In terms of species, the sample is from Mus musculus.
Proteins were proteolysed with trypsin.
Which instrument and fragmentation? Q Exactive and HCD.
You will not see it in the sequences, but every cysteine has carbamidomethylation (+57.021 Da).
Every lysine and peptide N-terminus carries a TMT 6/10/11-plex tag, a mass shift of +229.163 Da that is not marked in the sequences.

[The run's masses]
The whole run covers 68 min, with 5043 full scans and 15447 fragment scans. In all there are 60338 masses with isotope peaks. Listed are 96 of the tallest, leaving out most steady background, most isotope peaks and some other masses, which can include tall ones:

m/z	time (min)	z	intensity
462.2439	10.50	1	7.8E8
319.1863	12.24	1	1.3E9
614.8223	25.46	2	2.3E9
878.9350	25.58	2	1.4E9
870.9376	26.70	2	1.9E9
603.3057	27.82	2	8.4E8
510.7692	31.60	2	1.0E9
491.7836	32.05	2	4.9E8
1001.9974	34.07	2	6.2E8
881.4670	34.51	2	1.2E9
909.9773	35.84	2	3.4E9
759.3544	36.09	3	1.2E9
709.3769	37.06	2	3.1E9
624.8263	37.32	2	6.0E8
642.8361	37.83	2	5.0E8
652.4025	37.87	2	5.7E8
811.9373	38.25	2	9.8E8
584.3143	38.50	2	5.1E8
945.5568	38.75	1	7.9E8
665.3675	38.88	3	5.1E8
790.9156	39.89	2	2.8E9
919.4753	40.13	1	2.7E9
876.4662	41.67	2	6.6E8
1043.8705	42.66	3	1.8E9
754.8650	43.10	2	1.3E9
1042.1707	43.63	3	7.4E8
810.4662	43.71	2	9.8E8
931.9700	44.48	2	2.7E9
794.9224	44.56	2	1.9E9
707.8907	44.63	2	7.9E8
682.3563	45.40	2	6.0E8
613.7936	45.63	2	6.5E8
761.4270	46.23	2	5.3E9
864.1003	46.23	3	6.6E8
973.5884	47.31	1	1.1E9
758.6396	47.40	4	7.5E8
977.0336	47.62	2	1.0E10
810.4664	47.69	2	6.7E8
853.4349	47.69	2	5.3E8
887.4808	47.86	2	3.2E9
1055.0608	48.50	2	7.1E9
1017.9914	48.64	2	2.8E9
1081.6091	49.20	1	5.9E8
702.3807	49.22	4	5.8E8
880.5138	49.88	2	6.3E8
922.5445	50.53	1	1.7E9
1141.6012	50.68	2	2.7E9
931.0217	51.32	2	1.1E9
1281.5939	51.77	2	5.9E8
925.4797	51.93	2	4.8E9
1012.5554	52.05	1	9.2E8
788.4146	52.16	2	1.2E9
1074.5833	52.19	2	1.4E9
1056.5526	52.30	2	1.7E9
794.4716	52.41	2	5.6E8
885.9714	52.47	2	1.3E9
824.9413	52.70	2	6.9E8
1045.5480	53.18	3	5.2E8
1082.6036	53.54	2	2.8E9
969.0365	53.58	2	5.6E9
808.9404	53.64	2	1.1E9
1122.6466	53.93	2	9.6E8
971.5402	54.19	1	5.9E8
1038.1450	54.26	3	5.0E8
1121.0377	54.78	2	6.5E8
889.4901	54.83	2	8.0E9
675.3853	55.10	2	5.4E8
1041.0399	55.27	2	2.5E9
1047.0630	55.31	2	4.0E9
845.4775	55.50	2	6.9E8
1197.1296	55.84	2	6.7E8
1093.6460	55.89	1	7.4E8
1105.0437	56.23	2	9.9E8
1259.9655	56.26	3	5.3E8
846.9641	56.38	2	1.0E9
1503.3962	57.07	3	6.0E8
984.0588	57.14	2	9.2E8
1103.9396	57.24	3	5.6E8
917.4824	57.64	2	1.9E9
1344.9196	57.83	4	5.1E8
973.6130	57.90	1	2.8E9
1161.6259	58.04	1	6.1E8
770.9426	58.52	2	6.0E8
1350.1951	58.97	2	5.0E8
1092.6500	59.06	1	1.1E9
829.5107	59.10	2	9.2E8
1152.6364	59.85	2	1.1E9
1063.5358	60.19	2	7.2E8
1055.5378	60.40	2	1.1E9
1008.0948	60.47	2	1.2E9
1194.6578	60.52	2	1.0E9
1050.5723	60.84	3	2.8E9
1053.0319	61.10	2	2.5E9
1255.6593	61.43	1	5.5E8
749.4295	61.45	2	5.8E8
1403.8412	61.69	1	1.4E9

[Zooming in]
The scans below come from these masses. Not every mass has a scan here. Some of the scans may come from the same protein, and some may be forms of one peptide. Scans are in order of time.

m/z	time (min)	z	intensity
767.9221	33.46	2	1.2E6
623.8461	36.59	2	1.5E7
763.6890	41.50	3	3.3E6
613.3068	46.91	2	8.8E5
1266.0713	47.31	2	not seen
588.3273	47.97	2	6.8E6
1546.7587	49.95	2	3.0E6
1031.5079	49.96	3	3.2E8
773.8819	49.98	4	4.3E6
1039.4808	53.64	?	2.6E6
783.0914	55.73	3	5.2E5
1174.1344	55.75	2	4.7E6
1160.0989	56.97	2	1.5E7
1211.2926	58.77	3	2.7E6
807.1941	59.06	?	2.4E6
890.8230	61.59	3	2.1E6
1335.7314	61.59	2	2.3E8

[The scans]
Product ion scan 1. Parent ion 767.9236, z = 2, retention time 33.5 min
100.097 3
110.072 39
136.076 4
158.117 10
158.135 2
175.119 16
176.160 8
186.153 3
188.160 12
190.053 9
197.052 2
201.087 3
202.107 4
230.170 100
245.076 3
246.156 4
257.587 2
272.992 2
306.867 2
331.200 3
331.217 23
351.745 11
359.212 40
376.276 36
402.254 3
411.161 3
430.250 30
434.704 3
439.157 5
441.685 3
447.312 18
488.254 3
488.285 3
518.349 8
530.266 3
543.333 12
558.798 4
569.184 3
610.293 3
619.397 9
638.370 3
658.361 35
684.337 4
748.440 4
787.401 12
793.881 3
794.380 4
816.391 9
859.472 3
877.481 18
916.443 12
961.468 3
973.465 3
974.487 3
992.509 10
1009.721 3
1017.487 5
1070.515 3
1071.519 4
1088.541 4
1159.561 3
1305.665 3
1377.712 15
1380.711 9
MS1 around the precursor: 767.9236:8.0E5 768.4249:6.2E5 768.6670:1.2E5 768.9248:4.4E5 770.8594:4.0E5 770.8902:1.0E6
Top candidate: EALDEETAAK
Estimated confidence: secure
Next best: none close
Source protein: Rab GTPase-binding effector protein 2 (Rabep2, Q91WG2)
Peaks accounted for:
* 230.170 = cleaved tag
* 359.212 = b1
* 376.276 = y1
* 658.361 = b4
* 430.250 = b2
* 331.217 = a1
* 447.312 = y2
* 877.481 = y6
* 543.333 = b3
* 787.401 = b5
* 916.443 = b6
* 992.509 = y7
* 619.397 = y4
* 518.349 = y3
* 1017.487 = b7
* 748.440 = y5
* 1071.519 = b8-H2O isotope
* 1070.515 = b8-H2O
* 245.076 = internal-DE
* 859.472 = y6-H2O
* 402.254 = a2
* 1159.561 = b9

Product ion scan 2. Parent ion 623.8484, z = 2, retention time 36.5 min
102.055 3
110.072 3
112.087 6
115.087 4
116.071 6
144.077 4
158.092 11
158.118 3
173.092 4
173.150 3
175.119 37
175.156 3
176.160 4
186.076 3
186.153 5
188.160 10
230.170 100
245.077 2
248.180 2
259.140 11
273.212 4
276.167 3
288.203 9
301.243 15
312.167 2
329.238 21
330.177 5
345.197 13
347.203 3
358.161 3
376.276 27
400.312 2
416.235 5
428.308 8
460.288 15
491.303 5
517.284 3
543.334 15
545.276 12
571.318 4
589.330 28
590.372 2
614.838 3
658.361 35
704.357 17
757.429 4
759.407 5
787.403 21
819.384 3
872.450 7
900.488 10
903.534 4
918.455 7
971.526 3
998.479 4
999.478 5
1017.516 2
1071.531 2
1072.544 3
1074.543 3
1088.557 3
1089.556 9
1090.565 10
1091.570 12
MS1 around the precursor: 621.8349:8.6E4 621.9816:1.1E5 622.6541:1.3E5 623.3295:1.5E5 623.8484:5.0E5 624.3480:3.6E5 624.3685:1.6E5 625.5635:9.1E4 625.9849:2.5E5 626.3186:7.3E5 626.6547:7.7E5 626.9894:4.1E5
Top candidate: VVDDELATR
Estimated confidence: secure
Next best: none close
Source protein: Pyruvate dehydrogenase protein X component, mitochondrial (Pdhx, Q8BKZ9)
Peaks accounted for:
* 230.170 = cleaved tag
* 175.119 = y1
* 658.361 = b4
* 589.330 = y5
* 329.238 = b1
* 787.403 = b5
* 704.357 = y6
* 301.243 = a1
* 460.288 = y4
* 543.334 = b3
* 158.092 = y1-NH3
* 259.140 = y2-NH3
* 900.488 = b6
* 428.308 = b2
* 918.455 = y8
* 112.087 = imm(R-NH3)
* 759.407 = a5
* 330.177 = y3-NH3
* 571.318 = y5-H2O
* 173.092 = internal-AT
* 971.526 = b7
* 347.203 = y3
* 819.384 = y7
* 358.161 = internal-DEL
* 102.055 = imm(E)
* 276.167 = y2
* 614.838 = precursor-H2O++
* 400.312 = a2
* 245.077 = internal-DE
Probably co-isolated: DAELVDK [z=2] - y1 376.276, b2 416.235, y2 491.303, b3 545.276, y3 590.372, b5 757.429, b6 872.450, y6 903.534

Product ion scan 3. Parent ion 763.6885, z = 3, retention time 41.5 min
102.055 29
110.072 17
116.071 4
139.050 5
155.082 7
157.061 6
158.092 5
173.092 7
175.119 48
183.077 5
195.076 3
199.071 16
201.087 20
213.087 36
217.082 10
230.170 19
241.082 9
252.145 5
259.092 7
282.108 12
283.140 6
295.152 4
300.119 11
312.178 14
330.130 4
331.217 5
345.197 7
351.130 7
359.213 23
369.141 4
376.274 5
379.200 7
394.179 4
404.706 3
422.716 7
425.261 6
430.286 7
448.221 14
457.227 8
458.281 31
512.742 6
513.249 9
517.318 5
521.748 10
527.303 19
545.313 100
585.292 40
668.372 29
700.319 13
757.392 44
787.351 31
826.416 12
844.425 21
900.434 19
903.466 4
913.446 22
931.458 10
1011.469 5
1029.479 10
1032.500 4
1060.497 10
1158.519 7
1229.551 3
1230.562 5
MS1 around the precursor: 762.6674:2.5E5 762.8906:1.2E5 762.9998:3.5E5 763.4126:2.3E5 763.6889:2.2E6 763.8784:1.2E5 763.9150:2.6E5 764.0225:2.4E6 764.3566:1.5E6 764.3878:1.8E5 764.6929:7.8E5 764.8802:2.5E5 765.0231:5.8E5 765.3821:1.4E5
Top candidate: EVSPDSSEAEELSDCLHR
Estimated confidence: secure
Next best: none close
Source protein: Chloride channel CLIC-like protein 1 (Clcc1, Q99LI2)
Peaks accounted for:
* 545.313 = b3
* 175.119 = y1
* 757.392 = b5
* 585.292 = y4
* 213.087 = internal-PD
* 458.281 = b2
* 787.351 = y6
* 102.055 = imm(E)
* 359.213 = b1
* 913.446 = b7-H2O
* 844.425 = b6
* 201.087 = internal-EA
* 900.434 = y7
* 527.303 = b3-H2O
* 230.170 = cleaved tag
* 110.072 = imm(H)
* 199.071 = internal-SE-H2O
* 312.178 = y2
* 700.319 = y5
* 282.108 = internal-SPD-H2O
* 826.416 = b6-H2O
* 300.119 = internal-SPD
* 1060.497 = b8
* 217.082 = internal-SE
* 931.458 = b7
* 1029.479 = y8
* 241.082 = internal-EE-H2O
* 259.092 = internal-EE
* 1158.519 = y9
* 430.286 = a2
* 173.092 = internal-EA-CO
* 425.261 = y3
* 158.092 = y1-NH3
* 1011.469 = y8-H2O
* 183.077 = internal-EA-H2O
* 517.318 = a3
* 1230.562 = y10 isotope
* 331.217 = a1
* 295.152 = y2-NH3
* 1032.500 = a8
* 330.130 = internal-EAE
* 903.466 = a7
* 394.179 = y6++
* 1229.551 = y10

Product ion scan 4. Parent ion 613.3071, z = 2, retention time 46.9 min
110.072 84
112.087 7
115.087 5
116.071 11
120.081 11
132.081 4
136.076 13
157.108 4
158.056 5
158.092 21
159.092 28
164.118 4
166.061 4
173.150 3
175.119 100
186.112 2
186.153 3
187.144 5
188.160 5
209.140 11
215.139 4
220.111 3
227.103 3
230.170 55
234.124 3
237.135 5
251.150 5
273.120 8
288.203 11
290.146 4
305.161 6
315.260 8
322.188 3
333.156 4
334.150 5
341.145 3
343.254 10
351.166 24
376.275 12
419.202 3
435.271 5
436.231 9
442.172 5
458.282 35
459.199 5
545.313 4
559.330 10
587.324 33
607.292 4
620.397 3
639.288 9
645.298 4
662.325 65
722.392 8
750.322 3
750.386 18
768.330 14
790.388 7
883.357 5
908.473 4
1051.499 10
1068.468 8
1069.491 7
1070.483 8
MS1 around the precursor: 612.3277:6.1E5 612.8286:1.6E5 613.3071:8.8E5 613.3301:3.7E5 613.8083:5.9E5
Top candidate: LDEYWDR
Estimated confidence: secure
Next best: none close
Source protein: tRNA (34-2'-O)-methyltransferase regulator WDR6 (Wdr6, Q99ME2)
Peaks accounted for:
* 175.119 = y1
* 230.170 = cleaved tag
* 458.282 = b2
* 587.324 = b3
* 159.092 = imm(W)
* 158.092 = y1-NH3
* 750.386 = b4
* 768.330 = y5
* 136.076 = imm(Y)
* 559.330 = a3
* 343.254 = b1
* 1051.499 = b6
* 639.288 = y4
* 273.120 = y2-NH3
* 722.392 = a4
* 315.260 = a1
* 112.087 = imm(R-NH3)
* 883.357 = y6
* 459.199 = y3-NH3
* 157.108 = y1-H2O
* 290.146 = y2
* 750.322 = y5-H2O

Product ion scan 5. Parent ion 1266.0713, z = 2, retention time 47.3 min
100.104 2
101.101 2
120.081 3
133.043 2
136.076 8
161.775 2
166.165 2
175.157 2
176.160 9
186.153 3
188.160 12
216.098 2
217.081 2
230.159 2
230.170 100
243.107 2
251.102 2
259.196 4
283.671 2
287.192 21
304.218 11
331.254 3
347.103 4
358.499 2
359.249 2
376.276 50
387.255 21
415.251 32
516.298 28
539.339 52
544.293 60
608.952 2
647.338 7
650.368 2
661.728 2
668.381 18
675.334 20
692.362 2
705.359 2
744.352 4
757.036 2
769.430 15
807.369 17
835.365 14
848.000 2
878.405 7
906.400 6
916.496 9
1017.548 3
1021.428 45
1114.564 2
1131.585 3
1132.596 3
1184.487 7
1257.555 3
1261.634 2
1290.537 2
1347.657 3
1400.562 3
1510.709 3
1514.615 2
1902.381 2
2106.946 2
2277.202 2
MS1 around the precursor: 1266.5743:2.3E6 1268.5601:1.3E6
Top candidate: GQEMCADYSENTFTEYK
Estimated confidence: probable
Next best: none close
Source protein: Vitamin D-binding protein (Gc, P21614)
Peaks accounted for:
* 230.170 = cleaved tag
* 544.293 = b3
* 539.339 = y2
* 376.276 = y1
* 1021.428 = b7
* 415.251 = b2
* 516.298 = a3
* 387.255 = a2
* 287.192 = b1
* 675.334 = b4
* 668.381 = y3
* 807.369 = a5
* 769.430 = y4
* 835.365 = b5
* 916.496 = y5
* 136.076 = imm(Y)
* 647.338 = a4
* 878.405 = a6
* 1184.487 = b8
* 906.400 = b6
* 347.103 = internal-CAD
* 259.196 = a1
* 1132.596 = y7 isotope
* 120.081 = imm(F)
* 1131.585 = y7
* 1400.562 = b10
* 1017.548 = y6
* 1347.657 = y9
* 1257.555 = precursor-NH3++
* 650.368 = y3-H2O
* 216.098 = internal-NT
* 359.249 = y1-NH3
* 1114.564 = y7-NH3
* 133.043 = imm(C(cam))
* 217.081 = internal-SE
* 1514.615 = b11
* 251.102 = internal-YS

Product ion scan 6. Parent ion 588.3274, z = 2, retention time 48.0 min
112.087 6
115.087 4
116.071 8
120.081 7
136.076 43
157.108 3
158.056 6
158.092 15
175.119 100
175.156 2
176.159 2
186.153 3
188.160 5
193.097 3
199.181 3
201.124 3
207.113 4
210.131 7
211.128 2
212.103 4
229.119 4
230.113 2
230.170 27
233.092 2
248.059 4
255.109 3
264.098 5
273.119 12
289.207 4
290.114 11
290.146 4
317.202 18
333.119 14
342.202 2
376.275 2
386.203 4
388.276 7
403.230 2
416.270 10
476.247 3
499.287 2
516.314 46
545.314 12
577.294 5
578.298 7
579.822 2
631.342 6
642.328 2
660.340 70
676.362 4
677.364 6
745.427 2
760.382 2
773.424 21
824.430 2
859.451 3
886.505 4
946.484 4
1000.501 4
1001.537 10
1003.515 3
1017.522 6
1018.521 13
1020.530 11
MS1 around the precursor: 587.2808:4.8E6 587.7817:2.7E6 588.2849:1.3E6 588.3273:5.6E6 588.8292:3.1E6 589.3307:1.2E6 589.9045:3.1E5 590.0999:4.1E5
Top candidate: SVEDLLDR
Estimated confidence: secure
Next best: none close
Source protein: SAM and SH3 domain-containing protein 1 (Sash1, P59808)
Peaks accounted for:
* 175.119 = y1
* 660.340 = b4
* 516.314 = y4
* 230.170 = cleaved tag
* 773.424 = b5
* 317.202 = b1
* 158.092 = y1-NH3
* 273.119 = y2-NH3
* 545.314 = b3
* 416.270 = b2
* 1001.537 = b7
* 388.276 = a2
* 112.087 = imm(R-NH3)
* 631.342 = y5
* 386.203 = y3-NH3
* 289.207 = a1
* 886.505 = b6
* 290.146 = y2
* 229.119 = internal-VE
* 157.108 = y1-H2O
* 859.451 = y7
* 201.124 = internal-VE-CO
* 342.202 = internal-DLL
* 403.230 = y3
* 760.382 = y6
* 642.328 = b4-H2O
* 499.287 = y4-NH3
* 745.427 = a5

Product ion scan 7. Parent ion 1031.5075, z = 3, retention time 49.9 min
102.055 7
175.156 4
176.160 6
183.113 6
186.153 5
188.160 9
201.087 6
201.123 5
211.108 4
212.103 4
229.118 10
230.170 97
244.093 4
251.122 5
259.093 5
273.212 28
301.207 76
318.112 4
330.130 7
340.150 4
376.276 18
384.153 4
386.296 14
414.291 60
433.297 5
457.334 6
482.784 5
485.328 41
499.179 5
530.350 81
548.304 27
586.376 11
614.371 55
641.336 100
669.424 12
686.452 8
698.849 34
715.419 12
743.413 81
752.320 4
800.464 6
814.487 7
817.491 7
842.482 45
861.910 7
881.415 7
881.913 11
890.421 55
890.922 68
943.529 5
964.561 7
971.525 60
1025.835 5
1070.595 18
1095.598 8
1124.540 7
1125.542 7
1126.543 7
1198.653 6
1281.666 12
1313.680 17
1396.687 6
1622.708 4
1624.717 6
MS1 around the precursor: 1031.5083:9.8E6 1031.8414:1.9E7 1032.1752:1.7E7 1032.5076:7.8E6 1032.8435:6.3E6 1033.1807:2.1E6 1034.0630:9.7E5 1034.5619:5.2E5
Top candidate: ALAEEVEVQDGPNDDGEMFMRPGK
Estimated confidence: secure
Next best: none close
Source protein: Cytochrome c1, heme protein, mitochondrial (Cyc1, Q9D0M3)
Peaks accounted for:
* 641.336 = y9++
* 230.170 = cleaved tag
* 530.350 = y3
* 743.413 = b5
* 301.207 = b1
* 890.922 = y14++ isotope
* 414.291 = b2
* 971.525 = b7
* 614.371 = b4
* 890.421 = y14++
* 842.482 = b6
* 485.328 = b3
* 698.849 = y10++
* 273.212 = a1
* 548.304 = y7++
* 376.276 = y1
* 1070.595 = b8
* 1313.680 = b10
* 386.296 = a2
* 1281.666 = y9
* 715.419 = a5
* 669.424 = y4-NH3
* 881.913 = y14-NH3++
* 586.376 = a4
* 229.118 = internal-EV
* 686.452 = y4
* 1095.598 = y7
* 964.561 = y6
* 102.055 = imm(E)
* 817.491 = y5
* 814.487 = a6
* 330.130 = internal-AEE
* 881.415 = y14-H2O++
* 861.910 = y13++
* 800.464 = y5-NH3
* 201.087 = internal-AE
* 457.334 = a3
* 1396.687 = y10
* 1198.653 = b9
* 259.093 = internal-EE
* 1025.835 = precursor-NH3+++
* 943.529 = a7
* 433.297 = y2
* 201.123 = internal-EV-CO
* 482.784 = y6++
* 499.179 = internal-PNDDG
* 212.103 = internal-PN
* 244.093 = internal-QD
* 211.108 = internal-EV-H2O
* 384.153 = internal-DGPN
* 318.112 = internal-GEM

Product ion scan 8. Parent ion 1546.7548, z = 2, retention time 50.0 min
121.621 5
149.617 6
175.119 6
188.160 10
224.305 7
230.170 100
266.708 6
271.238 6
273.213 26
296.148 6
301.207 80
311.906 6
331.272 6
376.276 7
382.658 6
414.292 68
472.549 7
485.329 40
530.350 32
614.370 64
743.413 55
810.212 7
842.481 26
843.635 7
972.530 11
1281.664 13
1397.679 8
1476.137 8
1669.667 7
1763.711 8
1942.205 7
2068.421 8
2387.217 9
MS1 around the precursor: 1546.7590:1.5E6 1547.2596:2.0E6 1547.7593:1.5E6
The same neutral mass as scan 7, at another charge and at about the same time. Shared peaks include that scan's b2, b3, b4, b5, b6, y1, y3 and y9.
Top candidate: ALAEEVEVQDGPNDDGEMFMRPGK
Estimated confidence: probable
Next best: none close
Source protein: Cytochrome c1, heme protein, mitochondrial (Cyc1, Q9D0M3)
Peaks accounted for:
* 230.170 = cleaved tag
* 301.207 = b1
* 414.292 = b2
* 614.370 = b4
* 743.413 = b5
* 485.329 = b3
* 530.350 = y3
* 842.481 = b6
* 273.213 = a1
* 1281.664 = y9
* 376.276 = y1

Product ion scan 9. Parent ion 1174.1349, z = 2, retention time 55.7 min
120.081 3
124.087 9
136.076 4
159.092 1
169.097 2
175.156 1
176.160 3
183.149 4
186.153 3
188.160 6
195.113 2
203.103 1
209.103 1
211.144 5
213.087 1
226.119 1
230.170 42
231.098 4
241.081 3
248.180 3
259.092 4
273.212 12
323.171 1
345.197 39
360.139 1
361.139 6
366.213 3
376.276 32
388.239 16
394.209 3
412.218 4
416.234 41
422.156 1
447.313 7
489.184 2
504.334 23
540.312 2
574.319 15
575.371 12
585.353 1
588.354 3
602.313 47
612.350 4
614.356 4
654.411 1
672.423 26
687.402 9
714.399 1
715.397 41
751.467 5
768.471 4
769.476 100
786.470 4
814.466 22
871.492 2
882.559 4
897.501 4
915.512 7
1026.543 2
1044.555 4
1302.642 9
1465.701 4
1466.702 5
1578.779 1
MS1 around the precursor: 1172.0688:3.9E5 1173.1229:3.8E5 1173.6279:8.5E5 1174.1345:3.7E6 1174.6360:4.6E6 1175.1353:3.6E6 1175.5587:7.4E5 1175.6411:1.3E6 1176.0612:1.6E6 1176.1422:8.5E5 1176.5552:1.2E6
Top candidate: DAWLVTEEEYIPPAGAK
Estimated confidence: secure
Next best: none close
Source protein: Proteasome adapter and scaffold protein ECM29 (Ecpas, Q6PDI5)
Peaks accounted for:
* 769.476 = y6
* 602.313 = b3
* 230.170 = cleaved tag
* 416.234 = b2
* 715.397 = b4
* 345.197 = b1
* 376.276 = y1
* 672.423 = y5
* 504.334 = y3
* 814.466 = b5
* 388.239 = a2
* 574.319 = a3
* 575.371 = y4
* 687.402 = a4
* 1302.642 = b9
* 447.313 = y2
* 915.512 = b6
* 211.144 = internal-IP
* 1466.702 = b10 isotope
* 136.076 = imm(Y)
* 1044.555 = b7
* 882.559 = y7
* 259.092 = internal-EE
* 786.470 = a5
* 231.098 = internal-TE
* 1465.701 = b10
* 183.149 = internal-IP-CO
* 897.501 = b6-H2O
* 394.209 = internal-PPAGA
* 241.081 = internal-EE-H2O
* 489.184 = internal-TEEE
* 1026.543 = b7-H2O
* 195.113 = internal-PP
* 169.097 = internal-PA
* 323.171 = internal-PPAG
* 203.103 = internal-TE-CO
* 360.139 = internal-TEE
* 1578.779 = b11
* 159.092 = imm(W)
* 422.156 = internal-EEY
* 213.087 = internal-TE-H2O
* 226.119 = internal-PAG

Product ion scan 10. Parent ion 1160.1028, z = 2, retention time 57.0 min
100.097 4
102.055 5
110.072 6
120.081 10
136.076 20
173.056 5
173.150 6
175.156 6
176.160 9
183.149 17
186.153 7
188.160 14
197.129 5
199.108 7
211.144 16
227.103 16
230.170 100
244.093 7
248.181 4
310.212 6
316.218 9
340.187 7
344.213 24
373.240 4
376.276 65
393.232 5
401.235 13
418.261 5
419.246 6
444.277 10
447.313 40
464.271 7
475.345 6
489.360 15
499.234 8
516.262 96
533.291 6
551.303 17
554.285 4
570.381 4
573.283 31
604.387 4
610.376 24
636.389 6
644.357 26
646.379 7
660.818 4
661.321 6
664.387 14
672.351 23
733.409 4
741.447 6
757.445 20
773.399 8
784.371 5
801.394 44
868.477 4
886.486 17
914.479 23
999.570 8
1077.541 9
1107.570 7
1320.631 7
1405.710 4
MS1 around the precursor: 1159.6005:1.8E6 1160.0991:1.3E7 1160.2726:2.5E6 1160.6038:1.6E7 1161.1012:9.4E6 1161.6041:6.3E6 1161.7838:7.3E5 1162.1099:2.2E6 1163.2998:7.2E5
Top candidate: NGDGVELYNEIEFYAK
Estimated confidence: secure
Next best: none close
Source protein: Putative protein PTGES3L (Ptges3l, Q9D9A7)
Peaks accounted for:
* 230.170 = cleaved tag
* 516.262 = b3
* 376.276 = y1
* 801.394 = b6
* 447.313 = y2
* 573.283 = b4
* 644.357 = a5
* 344.213 = b1
* 610.376 = y3
* 672.351 = b5
* 914.479 = b7
* 136.076 = imm(Y)
* 757.445 = y4
* 886.486 = y5
* 401.235 = b2
* 120.081 = imm(F)
* 1077.541 = b8
* 316.218 = a1
* 999.570 = y6
* 773.399 = a6
* 499.234 = b3-NH3
* 1320.631 = b10
* 244.093 = internal-NE
* 784.371 = b6-NH3
* 173.056 = internal-GD
* 102.055 = imm(E)
* 1405.710 = y9
* 868.477 = y5-H2O
* 373.240 = a2

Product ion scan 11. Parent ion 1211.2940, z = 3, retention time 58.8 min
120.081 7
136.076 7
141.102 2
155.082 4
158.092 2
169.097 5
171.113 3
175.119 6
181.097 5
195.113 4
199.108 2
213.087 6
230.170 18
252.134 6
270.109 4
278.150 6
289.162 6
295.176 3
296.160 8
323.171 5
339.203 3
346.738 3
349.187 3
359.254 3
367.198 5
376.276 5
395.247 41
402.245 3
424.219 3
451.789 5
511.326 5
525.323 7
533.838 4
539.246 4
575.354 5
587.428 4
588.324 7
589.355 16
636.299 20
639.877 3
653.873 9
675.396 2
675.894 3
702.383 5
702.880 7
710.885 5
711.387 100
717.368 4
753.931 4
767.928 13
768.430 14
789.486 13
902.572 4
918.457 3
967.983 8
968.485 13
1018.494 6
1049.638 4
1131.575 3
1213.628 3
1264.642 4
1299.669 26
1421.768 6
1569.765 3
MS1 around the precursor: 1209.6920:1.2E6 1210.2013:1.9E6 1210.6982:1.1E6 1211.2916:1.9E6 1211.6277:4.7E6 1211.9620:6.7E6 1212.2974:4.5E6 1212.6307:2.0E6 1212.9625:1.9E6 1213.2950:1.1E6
Top candidate: KSDLFQEDLYPPTAGPDPALTAEEWLGGR
Estimated confidence: secure
Next best: none close
Source protein: Coronin-1A (Coro1a, O89053)
Peaks accounted for:
* 711.387 = b8++
* 395.247 = b3++
* 1299.669 = y12
* 230.170 = cleaved tag
* 589.355 = b6++
* 768.430 = b9++ isotope
* 789.486 = b3
* 767.928 = b9++
* 968.485 = y19++ isotope
* 653.873 = b7++
* 967.983 = y19++
* 296.160 = internal-PPT
* 588.324 = y5
* 120.081 = imm(F)
* 136.076 = imm(Y)
* 525.323 = b5++
* 702.880 = b8-NH3++
* 213.087 = internal-PD
* 1018.494 = y9
* 1421.768 = b8
* 278.150 = internal-PPT-H2O
* 175.119 = y1
* 289.162 = y3
* 367.198 = internal-PPTA
* 451.789 = b4++
* 181.097 = internal-PT-H2O
* 702.383 = b8-H2O++
* 169.097 = internal-PA
* 1049.638 = b5
* 539.246 = internal-PTAGPD
* 587.428 = b1
* 717.368 = y6
* 270.109 = internal-GPD
* 155.082 = internal-GP
* 195.113 = internal-PP
* 902.572 = b4
* 424.219 = internal-PPTAG
* 1131.575 = y10
* 402.245 = y4
* 171.113 = internal-LG
* 141.102 = internal-PA-CO
* 199.108 = internal-PT
* 158.092 = y1-NH3

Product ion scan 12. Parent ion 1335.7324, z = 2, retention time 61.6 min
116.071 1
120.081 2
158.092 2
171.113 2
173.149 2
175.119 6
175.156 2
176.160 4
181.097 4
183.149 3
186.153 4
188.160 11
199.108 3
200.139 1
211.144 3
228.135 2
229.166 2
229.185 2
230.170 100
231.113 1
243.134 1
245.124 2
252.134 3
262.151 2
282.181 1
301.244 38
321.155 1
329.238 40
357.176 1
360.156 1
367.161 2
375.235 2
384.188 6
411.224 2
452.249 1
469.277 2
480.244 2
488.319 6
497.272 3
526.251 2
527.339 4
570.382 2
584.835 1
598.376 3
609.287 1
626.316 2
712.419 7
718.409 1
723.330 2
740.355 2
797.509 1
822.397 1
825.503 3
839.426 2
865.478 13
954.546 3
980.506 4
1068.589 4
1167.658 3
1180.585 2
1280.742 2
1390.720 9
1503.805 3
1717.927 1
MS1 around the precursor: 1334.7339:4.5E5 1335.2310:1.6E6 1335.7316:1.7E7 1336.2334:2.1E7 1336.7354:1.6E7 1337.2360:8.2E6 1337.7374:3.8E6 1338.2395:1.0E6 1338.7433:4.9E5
Top candidate: VPTANLENVLPLAEDFTEILSR
Estimated confidence: secure
Next best: none close
Source protein: Vitamin D-binding protein (Gc, P21614)
Peaks accounted for:
* 230.170 = cleaved tag
* 329.238 = b1
* 301.244 = a1
* 865.478 = y7
* 1390.720 = y12
* 712.419 = b5
* 488.319 = y4
* 175.119 = y1
* 384.188 = internal-PTAN
* 1068.589 = b8
* 181.097 = internal-PT-H2O
* 527.339 = b3
* 980.506 = y8
* 598.376 = b4
* 954.546 = b7
* 825.503 = b6
* 1167.658 = b9
* 199.108 = internal-PT
* 497.272 = internal-PTANL
* 183.149 = internal-LP-CO
* 1503.805 = y13
* 211.144 = internal-LP
* 171.113 = internal-PT-CO
* 526.251 = internal-PLAED
* 1280.742 = b10
* 411.224 = internal-PLAE
* 158.092 = y1-NH3
* 570.382 = a4
* 375.235 = y3
* 120.081 = imm(F)
* 262.151 = y2
* 245.124 = y2-NH3
* 1180.585 = y10
* 626.316 = internal-PTANLE
* 228.135 = internal-NL
* 797.509 = a6
* 282.181 = internal-PLA
* 243.134 = internal-LE
* 357.176 = internal-NLE
* 718.409 = y6
* 200.139 = internal-NL-CO

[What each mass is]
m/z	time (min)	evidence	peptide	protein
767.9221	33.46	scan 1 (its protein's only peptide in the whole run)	EALDEETAAK	Rabep2 (rests on one peptide)
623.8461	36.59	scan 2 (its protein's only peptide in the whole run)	VVDDELATR	Pdhx (rests on one peptide)
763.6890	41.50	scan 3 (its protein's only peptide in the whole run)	EVSPDSSEAEELSDCLHR	Clcc1 (rests on one peptide)
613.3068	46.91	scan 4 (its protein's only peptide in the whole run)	LDEYWDR	Wdr6 (rests on one peptide)
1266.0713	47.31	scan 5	GQEMCADYSENTFTEYK	Gc
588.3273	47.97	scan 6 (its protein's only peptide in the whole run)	SVEDLLDR	Sash1 (rests on one peptide)
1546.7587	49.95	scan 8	ALAEEVEVQDGPNDDGEMFMRPGK	Cyc1
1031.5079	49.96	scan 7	ALAEEVEVQDGPNDDGEMFMRPGK	Cyc1
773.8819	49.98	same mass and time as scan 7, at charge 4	ALAEEVEVQDGPNDDGEMFMRPGK	Cyc1
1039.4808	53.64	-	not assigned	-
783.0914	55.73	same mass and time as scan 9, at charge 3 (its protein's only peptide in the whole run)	DAWLVTEEEYIPPAGAK	Ecpas (rests on one peptide)
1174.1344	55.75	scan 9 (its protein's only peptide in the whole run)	DAWLVTEEEYIPPAGAK	Ecpas (rests on one peptide)
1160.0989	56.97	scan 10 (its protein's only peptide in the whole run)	NGDGVELYNEIEFYAK	Ptges3l (rests on one peptide)
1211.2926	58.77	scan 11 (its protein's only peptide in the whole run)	KSDLFQEDLYPPTAGPDPALTAEEWLGGR	Coro1a (rests on one peptide)
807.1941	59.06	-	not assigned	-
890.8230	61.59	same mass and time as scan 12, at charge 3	VPTANLENVLPLAEDFTEILSR	Gc
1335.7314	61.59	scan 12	VPTANLENVLPLAEDFTEILSR	Gc

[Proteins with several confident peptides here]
- Scans 5 and 12: 2 peptides of Vitamin D-binding protein (Gc, P21614). These scans cover residues 243-264 and 403-419 of its 476 residues.